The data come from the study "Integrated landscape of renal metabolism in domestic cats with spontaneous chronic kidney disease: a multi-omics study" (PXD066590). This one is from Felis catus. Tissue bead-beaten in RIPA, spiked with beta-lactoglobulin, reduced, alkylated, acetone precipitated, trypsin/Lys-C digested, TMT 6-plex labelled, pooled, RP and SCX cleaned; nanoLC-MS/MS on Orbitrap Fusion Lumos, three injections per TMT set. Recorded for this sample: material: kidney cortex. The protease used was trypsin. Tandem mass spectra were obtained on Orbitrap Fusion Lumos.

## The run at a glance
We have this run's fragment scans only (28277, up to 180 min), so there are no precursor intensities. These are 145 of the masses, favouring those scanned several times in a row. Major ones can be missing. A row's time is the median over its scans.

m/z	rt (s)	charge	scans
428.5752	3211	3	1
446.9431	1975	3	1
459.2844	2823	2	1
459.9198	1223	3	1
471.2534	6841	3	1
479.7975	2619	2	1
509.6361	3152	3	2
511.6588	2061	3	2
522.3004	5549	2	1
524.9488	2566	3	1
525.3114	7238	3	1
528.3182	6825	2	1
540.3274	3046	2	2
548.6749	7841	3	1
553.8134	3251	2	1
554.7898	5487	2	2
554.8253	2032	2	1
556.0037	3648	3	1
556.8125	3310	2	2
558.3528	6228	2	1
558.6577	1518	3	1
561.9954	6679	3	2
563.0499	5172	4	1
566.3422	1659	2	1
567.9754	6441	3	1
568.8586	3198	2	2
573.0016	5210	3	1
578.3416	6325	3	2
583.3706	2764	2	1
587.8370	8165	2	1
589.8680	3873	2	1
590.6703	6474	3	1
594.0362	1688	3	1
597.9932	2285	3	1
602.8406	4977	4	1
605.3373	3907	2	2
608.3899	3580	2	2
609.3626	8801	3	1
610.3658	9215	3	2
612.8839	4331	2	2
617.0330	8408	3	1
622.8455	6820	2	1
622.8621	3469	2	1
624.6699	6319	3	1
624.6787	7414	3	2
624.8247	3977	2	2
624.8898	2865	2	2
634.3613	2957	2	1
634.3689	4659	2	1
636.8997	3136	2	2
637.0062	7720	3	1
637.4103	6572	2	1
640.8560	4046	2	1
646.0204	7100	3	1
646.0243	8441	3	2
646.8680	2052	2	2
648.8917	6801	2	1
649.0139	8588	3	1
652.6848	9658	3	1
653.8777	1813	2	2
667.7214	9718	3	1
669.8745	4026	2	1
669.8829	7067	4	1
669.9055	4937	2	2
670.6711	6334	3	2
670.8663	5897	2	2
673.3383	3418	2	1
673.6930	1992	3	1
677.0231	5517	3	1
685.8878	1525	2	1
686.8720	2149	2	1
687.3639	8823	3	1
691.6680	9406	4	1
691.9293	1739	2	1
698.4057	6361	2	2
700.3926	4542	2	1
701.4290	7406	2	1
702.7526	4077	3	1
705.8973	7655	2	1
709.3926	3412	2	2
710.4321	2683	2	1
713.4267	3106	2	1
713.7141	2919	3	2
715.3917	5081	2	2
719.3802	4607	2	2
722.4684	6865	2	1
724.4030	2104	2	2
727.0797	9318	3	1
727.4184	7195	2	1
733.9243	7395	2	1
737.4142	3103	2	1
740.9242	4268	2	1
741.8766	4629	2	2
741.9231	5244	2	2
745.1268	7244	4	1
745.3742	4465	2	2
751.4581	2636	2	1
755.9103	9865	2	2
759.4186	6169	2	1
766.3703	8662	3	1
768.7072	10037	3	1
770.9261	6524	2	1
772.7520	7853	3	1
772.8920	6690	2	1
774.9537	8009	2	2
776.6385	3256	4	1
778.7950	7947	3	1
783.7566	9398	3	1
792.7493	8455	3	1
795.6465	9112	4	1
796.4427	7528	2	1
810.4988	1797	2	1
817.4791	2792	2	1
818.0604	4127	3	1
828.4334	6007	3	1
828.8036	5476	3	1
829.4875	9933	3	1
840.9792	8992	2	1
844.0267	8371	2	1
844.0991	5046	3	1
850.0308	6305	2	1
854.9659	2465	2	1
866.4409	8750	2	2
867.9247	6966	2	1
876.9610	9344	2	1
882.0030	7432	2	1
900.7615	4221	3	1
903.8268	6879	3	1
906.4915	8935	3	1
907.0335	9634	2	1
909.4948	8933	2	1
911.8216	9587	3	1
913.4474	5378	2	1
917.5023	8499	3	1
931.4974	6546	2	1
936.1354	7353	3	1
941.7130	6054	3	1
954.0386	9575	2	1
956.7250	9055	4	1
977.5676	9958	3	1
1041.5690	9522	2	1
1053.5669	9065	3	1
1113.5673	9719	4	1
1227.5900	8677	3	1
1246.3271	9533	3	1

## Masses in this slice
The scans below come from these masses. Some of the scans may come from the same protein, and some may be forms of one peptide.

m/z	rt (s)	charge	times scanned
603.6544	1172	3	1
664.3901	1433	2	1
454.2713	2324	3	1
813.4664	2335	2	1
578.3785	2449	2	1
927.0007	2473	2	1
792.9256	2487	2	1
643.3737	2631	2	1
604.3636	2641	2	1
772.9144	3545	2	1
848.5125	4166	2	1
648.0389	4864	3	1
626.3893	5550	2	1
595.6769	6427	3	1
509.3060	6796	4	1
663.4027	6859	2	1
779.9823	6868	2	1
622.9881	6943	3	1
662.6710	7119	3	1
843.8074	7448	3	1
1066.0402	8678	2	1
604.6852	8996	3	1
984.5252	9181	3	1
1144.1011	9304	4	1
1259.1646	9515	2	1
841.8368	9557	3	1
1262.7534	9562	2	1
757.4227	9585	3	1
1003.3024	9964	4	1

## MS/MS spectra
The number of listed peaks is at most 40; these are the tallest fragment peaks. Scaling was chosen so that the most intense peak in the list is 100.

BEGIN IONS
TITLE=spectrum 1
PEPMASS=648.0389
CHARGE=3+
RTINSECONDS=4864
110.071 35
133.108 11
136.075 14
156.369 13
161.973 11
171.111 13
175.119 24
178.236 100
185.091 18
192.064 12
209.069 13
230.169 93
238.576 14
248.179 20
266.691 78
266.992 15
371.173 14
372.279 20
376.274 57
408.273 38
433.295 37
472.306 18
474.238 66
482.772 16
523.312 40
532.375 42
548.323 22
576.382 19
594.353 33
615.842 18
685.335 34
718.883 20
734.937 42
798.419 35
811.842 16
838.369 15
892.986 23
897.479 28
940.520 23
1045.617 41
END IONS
Peptide call: [TMT6plex]-EDPNLVPSITDK[TMT6plex]R (99%)
From: Cytochrome c oxidase subunit 5B, mitochondrial (COX5B, A0ABI7XDT4) (or a close relative)
Peaks accounted for: 175.119 = y1 | 230.169 = tag ion | 266.691 = y2^2+ | 474.238 = b2 | 523.312 = y7^2+ | 532.375 = y2 | 685.335 = b4 | 734.937 = y11^2+ | 798.419 = b5 | 897.479 = b6 | 1045.617 = y7

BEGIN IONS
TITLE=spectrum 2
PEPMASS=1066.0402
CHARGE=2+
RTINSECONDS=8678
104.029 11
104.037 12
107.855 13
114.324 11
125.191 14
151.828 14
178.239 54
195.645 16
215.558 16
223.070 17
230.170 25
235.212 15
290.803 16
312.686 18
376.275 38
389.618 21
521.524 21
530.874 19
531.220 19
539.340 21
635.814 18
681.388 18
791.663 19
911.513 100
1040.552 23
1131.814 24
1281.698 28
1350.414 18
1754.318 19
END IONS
Peptide call: unassigned

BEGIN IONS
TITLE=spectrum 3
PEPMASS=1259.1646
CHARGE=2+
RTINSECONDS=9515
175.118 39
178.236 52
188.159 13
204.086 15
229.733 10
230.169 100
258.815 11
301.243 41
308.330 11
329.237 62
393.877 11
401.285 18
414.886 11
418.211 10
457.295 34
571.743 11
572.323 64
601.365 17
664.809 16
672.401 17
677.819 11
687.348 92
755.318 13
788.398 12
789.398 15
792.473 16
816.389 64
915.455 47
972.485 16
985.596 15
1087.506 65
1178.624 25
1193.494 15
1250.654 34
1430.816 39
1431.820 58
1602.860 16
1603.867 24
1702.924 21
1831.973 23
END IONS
Peptide call: [TMT6plex]-VQDDEVGDGTTSVTVLAAELLR (99%)
From: T-complex protein 1 subunit beta (CCT2, A0ABI7WXP9)
Peaks accounted for: 175.118 = y1 | 230.169 = tag ion | 301.243 = a1 | 329.237 = b1 | 401.285 = y3 | 457.295 = b2 | 572.323 = b3 | 601.365 = y5 | 672.401 = y6 | 687.348 = b4 | 788.398 = a5 | 816.389 = b5 | 915.455 = b6 | 972.485 = b7 | 985.596 = y9 | 1087.506 = b8 | 1250.654 = prec-NH3^2+ | 1430.816 = y14 | 1431.820 = y14 isotope | 1602.860 = y16 | 1603.867 = y16 isotope

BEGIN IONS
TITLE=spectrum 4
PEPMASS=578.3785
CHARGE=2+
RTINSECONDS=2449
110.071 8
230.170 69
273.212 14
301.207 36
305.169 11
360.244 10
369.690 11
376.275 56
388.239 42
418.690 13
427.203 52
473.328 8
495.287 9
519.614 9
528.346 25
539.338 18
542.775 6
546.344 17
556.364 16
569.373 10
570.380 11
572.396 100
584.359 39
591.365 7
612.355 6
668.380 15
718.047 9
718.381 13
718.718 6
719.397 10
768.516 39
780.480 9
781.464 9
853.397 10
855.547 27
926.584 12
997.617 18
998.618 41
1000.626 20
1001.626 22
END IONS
Peptide call: [TMT6plex]-ASPVPVK[TMT6plex] (75%); else none of these (25%)
From: ATP synthase F(0) complex subunit f, mitochondrial (ATP5MF, A0ABI7WET9), if the peptide is right
Peaks accounted for: 230.170 = tag ion | 273.212 = a1 | 301.207 = b1 | 360.244 = a2 | 376.275 = y1 | 388.239 = b2 | 556.364 = a4 | 569.373 = prec-H2O^2+ | 572.396 = y3 | 584.359 = b4 | 768.516 = y5 | 780.480 = b6 | 855.547 = y6

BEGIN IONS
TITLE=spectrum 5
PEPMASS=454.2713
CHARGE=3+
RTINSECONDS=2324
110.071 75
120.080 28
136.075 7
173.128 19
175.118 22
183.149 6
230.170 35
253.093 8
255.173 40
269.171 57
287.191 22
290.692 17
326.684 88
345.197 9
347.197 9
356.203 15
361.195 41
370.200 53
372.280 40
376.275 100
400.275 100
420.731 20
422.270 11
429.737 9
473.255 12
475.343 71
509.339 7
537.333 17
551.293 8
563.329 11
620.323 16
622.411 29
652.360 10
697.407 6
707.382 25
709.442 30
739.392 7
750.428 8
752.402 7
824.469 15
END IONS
Peptide call: [TMT6plex]-GIHDSFVK[TMT6plex] (99%)
From: Succinate-semialdehyde dehydrogenase (ALDH5A1, A0ABI7ZDB1)
Peaks accounted for: 110.071 = immonium H | 120.080 = immonium F | 230.170 = tag ion | 253.093 = int. HD | 269.171 = b3^2+ | 287.191 = b1 | 326.684 = b4^2+ | 361.195 = b5-H2O^2+ | 370.200 = b5^2+ | 372.280 = a2 | 376.275 = y1 | 400.275 = b2 | 475.343 = y2 | 509.339 = a3 | 537.333 = b3 | 622.411 = y3 | 652.360 = b4 | 709.442 = y4 | 739.392 = b5 | 824.469 = y5

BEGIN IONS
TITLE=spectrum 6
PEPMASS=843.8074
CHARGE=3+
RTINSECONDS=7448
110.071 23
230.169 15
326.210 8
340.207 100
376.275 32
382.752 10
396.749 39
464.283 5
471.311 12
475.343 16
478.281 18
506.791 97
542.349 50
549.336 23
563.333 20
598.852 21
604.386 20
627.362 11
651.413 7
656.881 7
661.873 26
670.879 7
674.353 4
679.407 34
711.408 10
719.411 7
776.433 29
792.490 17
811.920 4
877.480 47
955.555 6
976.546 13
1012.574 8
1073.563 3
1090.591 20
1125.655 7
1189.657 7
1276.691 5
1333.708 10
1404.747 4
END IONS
Peptide call: [TMT6plex]-AGLAHLYGIAGSVNVTGDEVK[TMT6plex] (99%)
From: Fructose-1,6-bisphosphatase isozyme 2 (FBP2, A0ABI7WG32)
Peaks accounted for: 110.071 = immonium H | 230.169 = tag ion | 340.207 = b5^2+ | 376.275 = y1 | 396.749 = b6^2+ | 471.311 = b3 | 475.343 = y2 | 478.281 = b7^2+ | 506.791 = b8^2+ | 542.349 = b4 | 563.333 = b9^2+ | 598.852 = b10^2+ | 604.386 = y3 | 627.362 = b11^2+ | 651.413 = a5 | 661.873 = b12-H2O^2+ | 670.879 = b12^2+ | 679.407 = b5 | 711.408 = b13-H2O^2+ | 719.411 = y4 | 776.433 = y5 | 792.490 = b6 | 877.480 = y6 | 955.555 = b7 | 976.546 = y7 | 1012.574 = b8 | 1073.563 = y8-NH3 | 1090.591 = y8 | 1125.655 = b9 | 1189.657 = y9 | 1276.691 = y10 | 1333.708 = y11 | 1404.747 = y12

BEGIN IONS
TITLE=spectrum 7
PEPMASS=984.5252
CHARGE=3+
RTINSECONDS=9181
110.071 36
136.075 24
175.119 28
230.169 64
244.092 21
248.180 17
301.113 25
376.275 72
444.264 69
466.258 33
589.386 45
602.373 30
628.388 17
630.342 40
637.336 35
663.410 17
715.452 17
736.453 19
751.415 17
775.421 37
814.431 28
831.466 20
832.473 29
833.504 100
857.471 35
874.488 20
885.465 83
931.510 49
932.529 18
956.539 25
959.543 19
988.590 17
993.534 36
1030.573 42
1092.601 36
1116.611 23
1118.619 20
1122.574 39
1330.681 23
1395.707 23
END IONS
Peptide call: [TMT6plex]-LEVGM[Oxidation]VGVNEGLISSVEC[Carbamidomethyl]PFGGVK[TMT6plex] (99%)
From: Succinate-semialdehyde dehydrogenase (ALDH5A1, A0ABI7ZDB1)
Peaks accounted for: 230.169 = tag ion | 301.113 = int. NEG | 376.275 = y1 | 589.386 = y4 | 628.388 = b4 | 736.453 = y5 | 775.421 = b5 | 833.504 = y6 | 874.488 = b6 | 931.510 = b7 | 993.534 = y7 | 1030.573 = b8 | 1122.574 = y8 | 1330.681 = b11 | 1395.707 = y11
Further peaks fit a co-eluting peptide: [TMT6plex]-GTITIQDTGIGMTQEELVSNLGTIAR (3+), giving 175.119 = y1 | 602.373 = b4 | 715.452 = b5 | 831.466 = y8 | 1116.611 = b9

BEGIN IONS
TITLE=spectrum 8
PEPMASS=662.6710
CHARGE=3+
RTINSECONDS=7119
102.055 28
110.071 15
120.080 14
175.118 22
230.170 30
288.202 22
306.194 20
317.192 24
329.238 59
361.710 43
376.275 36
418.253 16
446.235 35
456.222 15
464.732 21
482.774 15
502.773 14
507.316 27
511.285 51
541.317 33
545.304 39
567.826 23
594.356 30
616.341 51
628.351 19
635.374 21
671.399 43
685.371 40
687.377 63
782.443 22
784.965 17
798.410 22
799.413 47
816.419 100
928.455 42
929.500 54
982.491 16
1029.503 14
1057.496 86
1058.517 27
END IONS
Peptide call: [TMT6plex]-VPDSGNEEIEAAVEAAR (99%)
From: Aldehyde dehydrogenase domain-containing protein (ALDH8A1, A0ABI7X8L8)
Peaks accounted for: 102.055 = immonium E | 175.118 = y1 | 230.170 = tag ion | 317.192 = y3 | 329.238 = b1 | 446.235 = y4 | 541.317 = b3 | 545.304 = y5 | 616.341 = y6 | 628.351 = b4 | 685.371 = b5 | 687.377 = y7 | 798.410 = y8-H2O | 799.413 = b6 | 816.419 = y8 | 928.455 = b7 | 929.500 = y9 | 1029.503 = a8 | 1057.496 = b8

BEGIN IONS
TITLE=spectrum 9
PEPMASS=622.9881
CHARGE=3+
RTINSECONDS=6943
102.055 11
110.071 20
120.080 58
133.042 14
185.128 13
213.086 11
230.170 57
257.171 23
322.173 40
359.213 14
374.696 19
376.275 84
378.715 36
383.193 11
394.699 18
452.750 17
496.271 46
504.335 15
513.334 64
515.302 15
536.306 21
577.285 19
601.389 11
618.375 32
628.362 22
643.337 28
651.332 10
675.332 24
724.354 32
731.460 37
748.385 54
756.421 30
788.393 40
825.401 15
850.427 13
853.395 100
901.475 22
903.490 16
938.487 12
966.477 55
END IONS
Peptide call: [TMT6plex]-MESFELLC[Carbamidomethyl]DHK[TMT6plex] (99%)
From: Regulator of microtubule dynamics protein 2 (RMDN2, A0ABI7XHQ4)
Peaks accounted for: 102.055 = immonium E | 110.071 = immonium H | 120.080 = immonium F | 133.042 = immonium C(cam) | 230.170 = tag ion | 257.171 = y2^2+ | 376.275 = y1 | 394.699 = y4^2+ | 513.334 = y2 | 577.285 = b3 | 628.362 = y3 | 724.354 = b4 | 788.393 = y4 | 825.401 = a5 | 853.395 = b5 | 901.475 = y5 | 938.487 = a6 | 966.477 = b6
Further peaks fit a co-eluting peptide: [TMT6plex]-EHFLFLTPDC[Carbamidomethyl]K[TMT6plex] (3+), giving 496.271 = b2 | 536.306 = y2 | 643.337 = b3 | 651.332 = y3 | 748.385 = y4 | 756.421 = b4 | 903.490 = b5

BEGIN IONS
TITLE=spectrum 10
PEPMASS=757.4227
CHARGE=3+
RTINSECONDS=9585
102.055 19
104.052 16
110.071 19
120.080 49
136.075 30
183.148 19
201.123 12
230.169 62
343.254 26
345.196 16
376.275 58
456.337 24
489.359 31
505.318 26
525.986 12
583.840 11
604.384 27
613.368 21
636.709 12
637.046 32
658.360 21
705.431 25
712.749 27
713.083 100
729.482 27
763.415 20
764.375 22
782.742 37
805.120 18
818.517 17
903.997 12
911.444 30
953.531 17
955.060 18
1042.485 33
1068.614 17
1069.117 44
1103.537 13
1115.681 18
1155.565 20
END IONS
Peptide call: [TMT6plex]-N[Deamidated]QAGYFMLPTVITDIK[TMT6plex] (98%)
From: Aldehyde dehydrogenase domain-containing protein (ALDH8A1, A0ABI7X8L8)
Peaks accounted for: 104.052 = immonium M | 120.080 = immonium F | 136.075 = immonium Y | 230.169 = tag ion | 345.196 = b1 | 376.275 = y1 | 489.359 = y2 | 604.384 = y3 | 705.431 = y4 | 764.375 = b5 | 818.517 = y5 | 911.444 = b6 | 1042.485 = b7 | 1115.681 = y8 | 1155.565 = b8

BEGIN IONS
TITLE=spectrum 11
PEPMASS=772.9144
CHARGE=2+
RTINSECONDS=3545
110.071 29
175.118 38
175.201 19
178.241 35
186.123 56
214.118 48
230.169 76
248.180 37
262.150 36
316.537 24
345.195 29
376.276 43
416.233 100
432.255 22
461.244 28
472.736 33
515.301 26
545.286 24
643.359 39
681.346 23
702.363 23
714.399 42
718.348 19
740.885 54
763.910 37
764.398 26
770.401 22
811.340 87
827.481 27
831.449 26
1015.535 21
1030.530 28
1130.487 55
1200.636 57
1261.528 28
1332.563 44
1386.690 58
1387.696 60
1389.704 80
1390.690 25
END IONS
Peptide call: [TMT6plex]-DAVQALQEAQSR (99%)
From: C-type lectin domain-containing protein (CLEC11A, A0ABI8AKB1)
Peaks accounted for: 175.118 = y1 | 230.169 = tag ion | 262.150 = y2 | 345.195 = b1 | 416.233 = b2 | 461.244 = y4 | 515.301 = b3 | 643.359 = b4 | 714.399 = b5 | 718.348 = y6 | 763.910 = prec-H2O^2+ | 764.398 = prec-NH3^2+ | 827.481 = b6 | 1030.530 = y9 | 1200.636 = y11

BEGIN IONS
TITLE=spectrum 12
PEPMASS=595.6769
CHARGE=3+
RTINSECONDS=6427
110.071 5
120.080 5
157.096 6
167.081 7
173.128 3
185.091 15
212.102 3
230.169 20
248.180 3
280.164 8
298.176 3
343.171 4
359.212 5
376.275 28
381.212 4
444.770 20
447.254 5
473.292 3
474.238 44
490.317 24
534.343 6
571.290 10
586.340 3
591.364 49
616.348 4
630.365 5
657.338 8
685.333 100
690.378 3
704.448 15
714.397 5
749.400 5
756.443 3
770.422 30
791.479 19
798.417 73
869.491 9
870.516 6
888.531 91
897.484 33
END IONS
Peptide call: [TMT6plex]-EDPNLVPSITNK[TMT6plex] (99%)
From: Cytochrome c oxidase subunit 5B, mitochondrial (COX5B, A0ABI7XDT4)
Peaks accounted for: 157.096 = int. PS-CO | 167.081 = int. PS-H2O | 185.091 = int. PS | 212.102 = int. PN | 230.169 = tag ion | 280.164 = int. PSI-H2O | 298.176 = int. PSI | 359.212 = b1 | 376.275 = y1 | 444.770 = y6^2+ | 473.292 = y2-NH3 | 474.238 = b2 | 490.317 = y2 | 571.290 = b3 | 591.364 = y3 | 657.338 = a4 | 685.333 = b4 | 704.448 = y4 | 770.422 = a5 | 791.479 = y5 | 798.417 = b5 | 869.491 = a6 | 870.516 = y6-H2O | 888.531 = y6 | 897.484 = b6

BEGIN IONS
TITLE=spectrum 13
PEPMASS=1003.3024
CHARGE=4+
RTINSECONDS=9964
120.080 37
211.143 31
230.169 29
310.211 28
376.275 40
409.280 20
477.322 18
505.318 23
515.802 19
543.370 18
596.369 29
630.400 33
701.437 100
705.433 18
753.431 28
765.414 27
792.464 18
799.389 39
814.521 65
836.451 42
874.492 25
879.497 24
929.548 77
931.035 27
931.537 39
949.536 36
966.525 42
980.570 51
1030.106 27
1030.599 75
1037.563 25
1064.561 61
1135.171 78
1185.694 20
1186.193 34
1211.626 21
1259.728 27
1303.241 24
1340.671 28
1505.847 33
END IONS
Peptide call: [TMT6plex]-VTLSALDTC[Carbamidomethyl]ESSFTPLVVLELAQDVK[TMT6plex]EETK[TMT6plex] (99%)
From: Anoctamin (ANO10, A0ABI7WDH8)
Peaks accounted for: 120.080 = immonium F | 211.143 = int. PL | 230.169 = tag ion | 310.211 = int. PLV | 376.275 = y1 | 409.280 = int. PLVV | 477.322 = y2 | 543.370 = b3 | 596.369 = y6^2+ | 630.400 = b4 | 701.437 = b5 | 753.431 = y9^2+ | 814.521 = b6 | 874.492 = y11^2+ | 929.548 = b7 | 931.035 = y12^2+ | 931.537 = y12^2+ isotope | 980.570 = y13^2+ | 1030.106 = y14^2+ | 1030.599 = b8 | 1135.171 = y16^2+ | 1185.694 = y17^2+ | 1186.193 = y17^2+ isotope | 1505.847 = y9
Further peaks fit a co-eluting peptide: [TMT6plex]-LC[Carbamidomethyl]YVALDFEQEMATAASSSSLEK[TMT6plex] (3+), giving 505.318 = y2 | 705.433 = y4 | 765.414 = b4 | 792.464 = y5 | 836.451 = b5 | 879.497 = y6 | 949.536 = b6 | 966.525 = y7 | 1037.563 = y8 | 1064.561 = b7 | 1211.626 = b8 | 1340.671 = b9

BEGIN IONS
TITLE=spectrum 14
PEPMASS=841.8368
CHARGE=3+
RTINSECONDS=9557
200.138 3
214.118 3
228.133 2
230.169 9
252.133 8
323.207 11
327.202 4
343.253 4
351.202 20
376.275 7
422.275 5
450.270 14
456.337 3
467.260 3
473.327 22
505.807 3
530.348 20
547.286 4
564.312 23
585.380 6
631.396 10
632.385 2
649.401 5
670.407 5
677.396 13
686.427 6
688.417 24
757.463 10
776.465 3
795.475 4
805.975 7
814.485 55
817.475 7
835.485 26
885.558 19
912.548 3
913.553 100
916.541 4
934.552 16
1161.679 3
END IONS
Peptide call: [TMT6plex]-LLETAGVPPGVVNIVFGTGPK[TMT6plex] (99%)
From: Aldehyde dehydrogenase domain-containing protein (ALDH8A1, A0ABI7X8L8)
Peaks accounted for: 200.138 = int. NI-CO | 214.118 = int. VN | 228.133 = int. NI | 230.169 = tag ion | 252.133 = int. PPG | 327.202 = int. VNI | 343.253 = b1 | 351.202 = int. GVPP | 376.275 = y1 | 450.270 = int. PPGVV | 456.337 = b2 | 467.260 = int. PGVVN | 473.327 = y2 | 530.348 = y3 | 564.312 = int. PPGVVN | 585.380 = b3 | 631.396 = y4 | 670.407 = y5-H2O | 686.427 = b4 | 688.417 = y5 | 757.463 = b5 | 805.975 = y14^2+ | 814.485 = b6 | 817.475 = y6-H2O | 835.485 = y6 | 885.558 = a7 | 913.553 = b7 | 916.541 = y7-H2O | 934.552 = y7 | 1161.679 = y9

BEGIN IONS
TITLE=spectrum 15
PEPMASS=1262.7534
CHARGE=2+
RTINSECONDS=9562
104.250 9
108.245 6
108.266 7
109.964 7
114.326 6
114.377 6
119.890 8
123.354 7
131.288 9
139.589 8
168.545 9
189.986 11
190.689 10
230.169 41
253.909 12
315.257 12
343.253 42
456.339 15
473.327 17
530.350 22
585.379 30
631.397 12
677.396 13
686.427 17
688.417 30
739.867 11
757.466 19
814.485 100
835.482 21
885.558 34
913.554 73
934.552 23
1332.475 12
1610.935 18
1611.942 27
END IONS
Peptide call: [TMT6plex]-LLETAGVPPGVVNIVFGTGPK[TMT6plex] as its M+1 isotope (99%)
From: Aldehyde dehydrogenase domain-containing protein (ALDH8A1, A0ABI7X8L8)
Peaks accounted for: 230.169 = tag ion | 315.257 = a1 | 343.253 = b1 | 456.339 = b2 | 473.327 = y2 | 530.350 = y3 | 585.379 = b3 | 631.397 = y4 | 686.427 = b4 | 688.417 = y5 | 757.466 = b5 | 814.485 = b6 | 835.482 = y6 | 885.558 = a7 | 913.554 = b7 | 934.552 = y7 | 1610.935 = y14 | 1611.942 = y14 isotope

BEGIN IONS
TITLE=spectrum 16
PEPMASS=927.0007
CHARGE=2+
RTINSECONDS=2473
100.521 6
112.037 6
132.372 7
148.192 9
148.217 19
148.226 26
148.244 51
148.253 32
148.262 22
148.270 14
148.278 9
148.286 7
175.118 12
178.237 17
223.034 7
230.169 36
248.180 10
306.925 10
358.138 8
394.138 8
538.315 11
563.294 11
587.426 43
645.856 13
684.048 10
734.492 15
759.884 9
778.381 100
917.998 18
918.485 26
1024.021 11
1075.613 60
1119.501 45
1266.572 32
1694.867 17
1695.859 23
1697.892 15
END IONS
Peptide call: [TMT6plex]-K[TMT6plex]FPEDGSAPYGAR (90%)
From: Fructose-1,6-bisphosphatase isozyme 2 (FBP2, A0ABI7WG32)
Peaks accounted for: 175.118 = y1 | 230.169 = tag ion | 563.294 = y5 | 587.426 = b1 | 645.856 = b8^2+ | 734.492 = b2 | 778.381 = y8 | 917.998 = prec-H2O^2+ | 918.485 = prec-NH3^2+ | 1075.613 = b5 | 1119.501 = y11 | 1266.572 = y12

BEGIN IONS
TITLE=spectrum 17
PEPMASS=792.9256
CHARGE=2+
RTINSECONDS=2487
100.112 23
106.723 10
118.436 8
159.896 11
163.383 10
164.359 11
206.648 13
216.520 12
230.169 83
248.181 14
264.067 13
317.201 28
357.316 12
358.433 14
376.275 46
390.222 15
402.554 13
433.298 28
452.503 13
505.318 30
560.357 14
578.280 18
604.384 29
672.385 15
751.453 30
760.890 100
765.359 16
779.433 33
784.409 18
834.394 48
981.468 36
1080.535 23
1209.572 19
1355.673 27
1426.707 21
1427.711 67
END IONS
Peptide call: [TMT6plex]-STC[Carbamidomethyl]QQFVEK[TMT6plex] (99%)
From: Small ribosomal subunit protein mS23 (MRPS23, A0ABI7ZQP7)
Peaks accounted for: 230.169 = tag ion | 317.201 = b1 | 376.275 = y1 | 505.318 = y2 | 578.280 = b3 | 604.384 = y3 | 751.453 = y4 | 784.409 = prec-NH3^2+ | 834.394 = b5 | 981.468 = b6 | 1080.535 = b7 | 1209.572 = b8

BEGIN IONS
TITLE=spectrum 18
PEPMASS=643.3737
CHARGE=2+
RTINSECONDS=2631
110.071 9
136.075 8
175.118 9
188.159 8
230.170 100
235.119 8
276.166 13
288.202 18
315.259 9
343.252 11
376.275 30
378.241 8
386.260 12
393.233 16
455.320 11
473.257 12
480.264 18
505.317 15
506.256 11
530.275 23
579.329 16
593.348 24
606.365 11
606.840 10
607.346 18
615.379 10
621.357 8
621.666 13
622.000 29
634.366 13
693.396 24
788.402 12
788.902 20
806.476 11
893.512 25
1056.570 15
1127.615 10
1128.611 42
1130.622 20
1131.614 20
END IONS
Peptide call: [TMT6plex]-YSISTEK[TMT6plex] (99%)
From: Cysteine protease (ATG4B, A0ABI7X2D3)
Peaks accounted for: 136.075 = immonium Y | 230.170 = tag ion | 376.275 = y1 | 393.233 = b1 | 480.264 = b2 | 505.317 = y2 | 593.348 = b3 | 606.365 = y3 | 634.366 = prec-H2O^2+ | 693.396 = y4 | 806.476 = y5 | 893.512 = y6

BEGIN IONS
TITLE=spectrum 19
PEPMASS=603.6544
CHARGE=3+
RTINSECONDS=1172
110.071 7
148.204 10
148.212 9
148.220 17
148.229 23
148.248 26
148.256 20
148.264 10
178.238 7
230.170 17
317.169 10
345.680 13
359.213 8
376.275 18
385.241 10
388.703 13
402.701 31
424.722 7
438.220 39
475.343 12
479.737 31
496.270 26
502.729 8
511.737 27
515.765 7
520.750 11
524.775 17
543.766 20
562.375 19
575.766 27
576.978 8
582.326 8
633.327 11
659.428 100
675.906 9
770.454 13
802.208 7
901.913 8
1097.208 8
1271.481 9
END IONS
Peptide call: [TMT6plex]-EHHGNAM[Oxidation]QPSVK[TMT6plex] (99%)
From: Fibronectin type-III domain-containing protein (PHYHIPL, A0ABI7XZC2)
Peaks accounted for: 110.071 = immonium H | 230.170 = tag ion | 317.169 = b3^2+ | 345.680 = b4^2+ | 359.213 = b1 | 376.275 = y1 | 385.241 = y5-H2O^2+ | 402.701 = b5^2+ | 438.220 = b6^2+ | 475.343 = y2 | 496.270 = b2 | 502.729 = b7-H2O^2+ | 511.737 = b7^2+ | 562.375 = y3 | 575.766 = b8^2+ | 633.327 = b3 | 659.428 = y4 | 770.454 = y5-NH3

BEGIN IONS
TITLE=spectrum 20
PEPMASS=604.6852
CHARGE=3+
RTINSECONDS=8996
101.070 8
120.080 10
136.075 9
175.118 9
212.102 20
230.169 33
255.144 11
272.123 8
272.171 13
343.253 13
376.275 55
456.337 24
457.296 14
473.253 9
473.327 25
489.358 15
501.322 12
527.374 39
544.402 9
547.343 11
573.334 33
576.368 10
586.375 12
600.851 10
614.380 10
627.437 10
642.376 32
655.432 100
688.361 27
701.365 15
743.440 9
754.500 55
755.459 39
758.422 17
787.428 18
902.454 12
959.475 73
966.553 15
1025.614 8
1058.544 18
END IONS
Peptide call: [TMT6plex]-ILAQVVGDVDTSLPR (99%)
From: 116 kDa U5 small nuclear ribonucleoprotein component (EFTUD2, A0ABI7WSW4)
Peaks accounted for: 101.070 = immonium Q | 175.118 = y1 | 230.169 = tag ion | 255.144 = y2-NH3 | 272.123 = int. VGD | 272.171 = y2 | 343.253 = b1 | 456.337 = b2 | 527.374 = b3 | 573.334 = y5 | 627.437 = a4 | 655.432 = b4 | 688.361 = y6 | 754.500 = b5 | 787.428 = y7 | 902.454 = y8 | 959.475 = y9 | 1025.614 = b8 | 1058.544 = y10

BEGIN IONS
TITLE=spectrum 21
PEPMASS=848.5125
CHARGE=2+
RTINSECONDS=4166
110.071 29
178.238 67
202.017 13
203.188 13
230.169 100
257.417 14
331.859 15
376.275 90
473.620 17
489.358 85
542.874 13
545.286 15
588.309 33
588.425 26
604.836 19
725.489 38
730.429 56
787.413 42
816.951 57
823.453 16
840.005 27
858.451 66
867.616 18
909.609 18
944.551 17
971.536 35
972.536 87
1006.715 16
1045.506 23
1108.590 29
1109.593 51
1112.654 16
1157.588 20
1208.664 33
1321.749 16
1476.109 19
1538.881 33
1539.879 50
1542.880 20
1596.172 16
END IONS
Peptide call: [TMT6plex]-GSGNLEAIHVIK[TMT6plex] (99%)
From: T-complex protein 1 subunit beta (CCT2, A0ABI7WXP9)
Peaks accounted for: 110.071 = immonium H | 230.169 = tag ion | 376.275 = y1 | 489.358 = y2 | 545.286 = b4 | 588.425 = y3 | 725.489 = y4 | 787.413 = b6 | 840.005 = prec-NH3^2+ | 858.451 = b7 | 909.609 = y6 | 971.536 = b8 | 1108.590 = b9

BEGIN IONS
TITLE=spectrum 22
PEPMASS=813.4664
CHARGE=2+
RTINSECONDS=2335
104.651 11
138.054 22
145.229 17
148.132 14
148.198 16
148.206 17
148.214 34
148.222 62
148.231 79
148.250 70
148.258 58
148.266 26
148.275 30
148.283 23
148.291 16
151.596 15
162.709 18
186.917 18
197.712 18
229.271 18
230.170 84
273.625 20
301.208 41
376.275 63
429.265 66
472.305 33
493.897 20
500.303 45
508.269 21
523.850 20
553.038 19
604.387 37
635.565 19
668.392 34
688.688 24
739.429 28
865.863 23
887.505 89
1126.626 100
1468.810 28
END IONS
Peptide call: [TMT6plex]-AQAPAAPADEVK[TMT6plex] (99%)
From: Brain abundant membrane attached signal protein 1 (BASP1, A0ABI7YMM6)
Peaks accounted for: 230.170 = tag ion | 301.208 = b1 | 376.275 = y1 | 429.265 = b2 | 472.305 = a3 | 500.303 = b3 | 604.387 = y3 | 668.392 = b5 | 739.429 = b6 | 887.505 = y6 | 1126.626 = y9

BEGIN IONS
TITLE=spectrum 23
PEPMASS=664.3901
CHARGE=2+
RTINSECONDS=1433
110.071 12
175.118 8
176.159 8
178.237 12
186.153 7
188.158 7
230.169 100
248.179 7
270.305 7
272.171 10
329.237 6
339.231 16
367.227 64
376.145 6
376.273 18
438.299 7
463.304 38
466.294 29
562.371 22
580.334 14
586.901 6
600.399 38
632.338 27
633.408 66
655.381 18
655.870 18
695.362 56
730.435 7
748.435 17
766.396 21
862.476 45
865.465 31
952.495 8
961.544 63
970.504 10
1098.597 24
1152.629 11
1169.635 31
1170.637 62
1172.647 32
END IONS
Peptide call: [TMT6plex]-HVNDAVSK[TMT6plex] (99%)
From: Succinate-semialdehyde dehydrogenase (ALDH5A1, A0ABI7ZDB1)
Peaks accounted for: 110.071 = immonium H | 230.169 = tag ion | 339.231 = a1 | 367.227 = b1 | 376.273 = y1 | 438.299 = a2 | 463.304 = y2 | 466.294 = b2 | 562.371 = y3 | 580.334 = b3 | 633.408 = y4 | 655.381 = prec-H2O^2+ | 655.870 = prec-NH3^2+ | 695.362 = b4 | 748.435 = y5 | 766.396 = b5 | 862.476 = y6 | 865.465 = b6 | 952.495 = b7 | 961.544 = y7

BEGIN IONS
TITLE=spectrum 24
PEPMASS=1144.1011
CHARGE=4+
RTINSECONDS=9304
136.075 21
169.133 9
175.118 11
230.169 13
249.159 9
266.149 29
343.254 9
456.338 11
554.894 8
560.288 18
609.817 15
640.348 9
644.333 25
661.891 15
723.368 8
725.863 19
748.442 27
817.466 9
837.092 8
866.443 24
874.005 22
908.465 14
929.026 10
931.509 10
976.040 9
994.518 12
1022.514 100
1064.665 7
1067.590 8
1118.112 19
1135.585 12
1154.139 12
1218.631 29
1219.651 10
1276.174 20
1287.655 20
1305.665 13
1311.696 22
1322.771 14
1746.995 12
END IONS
Peptide call: [TMT6plex]-LLYEC[Carbamidomethyl]NPVSYIIEQAGGMATTGTQPVLDVK[TMT6plex]PESIHQR (90%)
From: Fructose-1,6-bisphosphatase isozyme 2 (FBP2, A0ABI7WG32)
Peaks accounted for: 136.075 = immonium Y | 175.118 = y1 | 230.169 = tag ion | 343.254 = b1 | 456.338 = b2 | 640.348 = y5 | 661.891 = y9^2+ | 748.442 = b4 | 866.443 = y7 | 874.005 = y13^2+ | 908.465 = b5 | 929.026 = y14-H2O^2+ | 994.518 = a6 | 1022.514 = b6 | 1067.590 = y17^2+ | 1118.112 = y18^2+ | 1218.631 = b8 | 1276.174 = y22^2+ | 1287.655 = b9-H2O | 1305.665 = b9 | 1311.696 = y23^2+ | 1322.771 = y9 | 1746.995 = y13

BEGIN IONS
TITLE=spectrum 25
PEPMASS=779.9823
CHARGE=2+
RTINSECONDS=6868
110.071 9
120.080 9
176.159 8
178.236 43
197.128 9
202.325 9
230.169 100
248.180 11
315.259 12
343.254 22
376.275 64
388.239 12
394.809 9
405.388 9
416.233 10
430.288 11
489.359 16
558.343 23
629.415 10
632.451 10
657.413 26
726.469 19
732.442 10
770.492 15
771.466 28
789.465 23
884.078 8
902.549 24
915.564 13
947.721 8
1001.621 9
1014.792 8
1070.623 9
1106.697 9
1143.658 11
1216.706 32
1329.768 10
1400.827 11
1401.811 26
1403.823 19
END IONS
Peptide call: [TMT6plex]-ISQVLGNEIK[TMT6plex] (99%)
From: Tumor protein p53-inducible protein 11 (TP53I11, A0ABI7Y6M2)
Peaks accounted for: 230.169 = tag ion | 315.259 = a1 | 343.254 = b1 | 376.275 = y1 | 430.288 = b2 | 489.359 = y2 | 558.343 = b3 | 629.415 = a4 | 657.413 = b4 | 732.442 = y4 | 770.492 = b5 | 771.466 = prec-NH3^2+ | 789.465 = y5 | 902.549 = y6 | 1001.621 = y7 | 1216.706 = y9

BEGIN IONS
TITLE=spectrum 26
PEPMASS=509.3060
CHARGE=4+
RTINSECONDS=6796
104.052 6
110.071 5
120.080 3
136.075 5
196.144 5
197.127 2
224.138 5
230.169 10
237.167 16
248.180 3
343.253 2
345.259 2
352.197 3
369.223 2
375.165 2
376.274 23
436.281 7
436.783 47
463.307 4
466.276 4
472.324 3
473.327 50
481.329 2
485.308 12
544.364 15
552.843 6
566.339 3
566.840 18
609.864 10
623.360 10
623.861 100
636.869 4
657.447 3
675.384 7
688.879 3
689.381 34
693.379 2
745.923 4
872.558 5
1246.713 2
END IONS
Peptide call: [TMT6plex]-K[TMT6plex]GLDPYNMLAPK[TMT6plex] (99%)
From: Cytochrome c oxidase subunit 5B, mitochondrial (COX5B, A0ABI7XDT4)
Peaks accounted for: 104.052 = immonium M | 136.075 = immonium Y | 230.169 = tag ion | 237.167 = y2^2+ | 375.165 = int. PYN | 376.274 = y1 | 436.783 = b4^2+ | 473.327 = y2 | 485.308 = b5^2+ | 544.364 = y3 | 566.840 = b6^2+ | 623.861 = b7^2+ | 657.447 = y4 | 689.381 = b8^2+ | 745.923 = b9^2+ | 872.558 = b4 | 1246.713 = b7

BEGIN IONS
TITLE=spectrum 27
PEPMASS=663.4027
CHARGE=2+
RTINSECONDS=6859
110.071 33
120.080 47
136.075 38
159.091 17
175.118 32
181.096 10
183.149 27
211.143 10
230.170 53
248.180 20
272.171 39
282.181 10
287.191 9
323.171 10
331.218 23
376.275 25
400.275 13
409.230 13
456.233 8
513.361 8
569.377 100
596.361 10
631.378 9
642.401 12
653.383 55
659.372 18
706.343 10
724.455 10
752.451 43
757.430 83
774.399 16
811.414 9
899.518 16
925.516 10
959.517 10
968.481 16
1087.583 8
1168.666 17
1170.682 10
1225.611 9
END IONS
Peptide call: [TMT6plex]-GLIEDPALIR (99%)
From: NADH dehydrogenase [ubiquinone] 1 beta subcomplex subunit 4 (NDUFB4, A0ABI7YHT9)
Peaks accounted for: 175.118 = y1 | 230.170 = tag ion | 282.181 = int. PAL | 287.191 = b1 | 400.275 = b2 | 513.361 = b3 | 569.377 = y5 | 642.401 = b4 | 757.430 = b5 | 925.516 = b7

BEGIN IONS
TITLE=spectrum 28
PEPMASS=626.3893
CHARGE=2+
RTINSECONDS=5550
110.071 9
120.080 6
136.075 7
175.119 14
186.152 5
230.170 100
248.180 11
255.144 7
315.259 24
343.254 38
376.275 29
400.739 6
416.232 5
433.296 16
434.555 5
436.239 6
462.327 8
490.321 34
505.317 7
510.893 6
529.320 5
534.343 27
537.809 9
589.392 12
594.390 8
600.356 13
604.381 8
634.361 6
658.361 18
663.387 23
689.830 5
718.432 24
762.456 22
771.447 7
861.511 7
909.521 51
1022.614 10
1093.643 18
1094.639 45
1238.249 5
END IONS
Peptide call: [TMT6plex]-LFVETGK[TMT6plex] (99%)
From: Small ribosomal subunit protein mS23 (MRPS23, A0ABI7ZQP7)
Peaks accounted for: 120.080 = immonium F | 230.170 = tag ion | 315.259 = a1 | 343.254 = b1 | 376.275 = y1 | 433.296 = y2 | 462.327 = a2 | 490.321 = b2 | 534.343 = y3 | 589.392 = b3 | 663.387 = y4 | 718.432 = b4 | 762.456 = y5 | 909.521 = y6

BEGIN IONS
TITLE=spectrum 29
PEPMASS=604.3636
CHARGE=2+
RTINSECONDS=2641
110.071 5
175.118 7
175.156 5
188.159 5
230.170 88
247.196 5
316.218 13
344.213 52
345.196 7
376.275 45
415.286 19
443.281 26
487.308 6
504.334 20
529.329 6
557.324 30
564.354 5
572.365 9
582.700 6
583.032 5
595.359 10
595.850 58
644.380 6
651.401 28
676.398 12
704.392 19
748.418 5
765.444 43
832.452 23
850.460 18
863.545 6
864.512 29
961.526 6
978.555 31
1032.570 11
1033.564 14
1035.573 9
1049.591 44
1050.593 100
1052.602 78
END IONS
Peptide call: unassigned

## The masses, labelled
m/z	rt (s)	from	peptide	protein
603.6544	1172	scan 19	[TMT6plex]-EHHGNAM[Oxidation]QPSVK[TMT6plex]	PHYHIPL
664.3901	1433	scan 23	[TMT6plex]-HVNDAVSK[TMT6plex]	ALDH5A1
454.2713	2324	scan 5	[TMT6plex]-GIHDSFVK[TMT6plex]	ALDH5A1
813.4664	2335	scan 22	[TMT6plex]-AQAPAAPADEVK[TMT6plex]	BASP1
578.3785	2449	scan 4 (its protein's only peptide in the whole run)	[TMT6plex]-ASPVPVK[TMT6plex] (uncertain)	ATP5MF, if the peptide is right (rests on one peptide)
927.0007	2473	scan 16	[TMT6plex]-K[TMT6plex]FPEDGSAPYGAR	FBP2
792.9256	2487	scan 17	[TMT6plex]-STC[Carbamidomethyl]QQFVEK[TMT6plex]	MRPS23
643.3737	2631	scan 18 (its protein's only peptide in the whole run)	[TMT6plex]-YSISTEK[TMT6plex]	ATG4B (rests on one peptide)
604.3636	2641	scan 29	no label	-
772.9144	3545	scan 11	[TMT6plex]-DAVQALQEAQSR	CLEC11A
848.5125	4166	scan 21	[TMT6plex]-GSGNLEAIHVIK[TMT6plex]	CCT2
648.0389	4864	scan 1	[TMT6plex]-EDPNLVPSITDK[TMT6plex]R	COX5B (or a close relative)
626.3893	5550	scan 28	[TMT6plex]-LFVETGK[TMT6plex]	MRPS23
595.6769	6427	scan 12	[TMT6plex]-EDPNLVPSITNK[TMT6plex]	COX5B
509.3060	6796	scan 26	[TMT6plex]-K[TMT6plex]GLDPYNMLAPK[TMT6plex]	COX5B
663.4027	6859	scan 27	[TMT6plex]-GLIEDPALIR	NDUFB4
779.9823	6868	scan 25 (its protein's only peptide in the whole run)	[TMT6plex]-ISQVLGNEIK[TMT6plex]	TP53I11 (rests on one peptide)
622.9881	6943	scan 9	[TMT6plex]-MESFELLC[Carbamidomethyl]DHK[TMT6plex]	RMDN2
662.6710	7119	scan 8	[TMT6plex]-VPDSGNEEIEAAVEAAR	ALDH8A1
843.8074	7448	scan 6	[TMT6plex]-AGLAHLYGIAGSVNVTGDEVK[TMT6plex]	FBP2
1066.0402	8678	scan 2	no label	-
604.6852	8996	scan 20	[TMT6plex]-ILAQVVGDVDTSLPR	EFTUD2
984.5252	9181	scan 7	[TMT6plex]-LEVGM[Oxidation]VGVNEGLISSVEC[Carbamidomethyl]PFGGVK[TMT6plex]	ALDH5A1
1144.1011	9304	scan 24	[TMT6plex]-LLYEC[Carbamidomethyl]NPVSYIIEQAGGMATTGTQPVLDVK[TMT6plex]PESIHQR	FBP2
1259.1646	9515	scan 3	[TMT6plex]-VQDDEVGDGTTSVTVLAAELLR	CCT2
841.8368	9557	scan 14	[TMT6plex]-LLETAGVPPGVVNIVFGTGPK[TMT6plex]	ALDH8A1
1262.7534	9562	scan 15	[TMT6plex]-LLETAGVPPGVVNIVFGTGPK[TMT6plex] as its M+1 isotope	ALDH8A1
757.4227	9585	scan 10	[TMT6plex]-N[Deamidated]QAGYFMLPTVITDIK[TMT6plex]	ALDH8A1
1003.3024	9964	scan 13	[TMT6plex]-VTLSALDTC[Carbamidomethyl]ESSFTPLVVLELAQDVK[TMT6plex]EETK[TMT6plex]	ANO10

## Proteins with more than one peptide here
- Scans 1, 12 and 26: 3 peptides of Cytochrome c oxidase subunit 5B, mitochondrial (COX5B, A0ABI7XDT4). These scans cover residues 57-68 and 75-87 of its 129 residues. 1 of the peptides could also come from a close relative.
- Scans 3 and 21: 2 peptides of T-complex protein 1 subunit beta (CCT2, A0ABI7WXP9). These scans cover residues 90-111 and 192-203 of its 535 residues.
- Scans 5, 7 and 23: 3 peptides of Succinate-semialdehyde dehydrogenase (ALDH5A1, A0ABI7ZDB1). These scans cover residues 339-346, 383-390 and 473-496 of its 523 residues.
- Scans 6, 16 and 24: 3 peptides of Fructose-1,6-bisphosphatase isozyme 2 (FBP2, A0ABI7WG32). These scans cover residues 52-72, 232-244 and 278-314 of its 339 residues.
- Scans 8, 10, 14 and 15: 3 peptides of Aldehyde dehydrogenase domain-containing protein (ALDH8A1, A0ABI7X8L8). These scans cover residues 70-86, 224-244 and 398-413 of its 518 residues.
- Scans 17 and 28: 2 peptides of Small ribosomal subunit protein mS23 (MRPS23, A0ABI7ZQP7). These scans cover residues 150-158 and 173-179 of its 246 residues.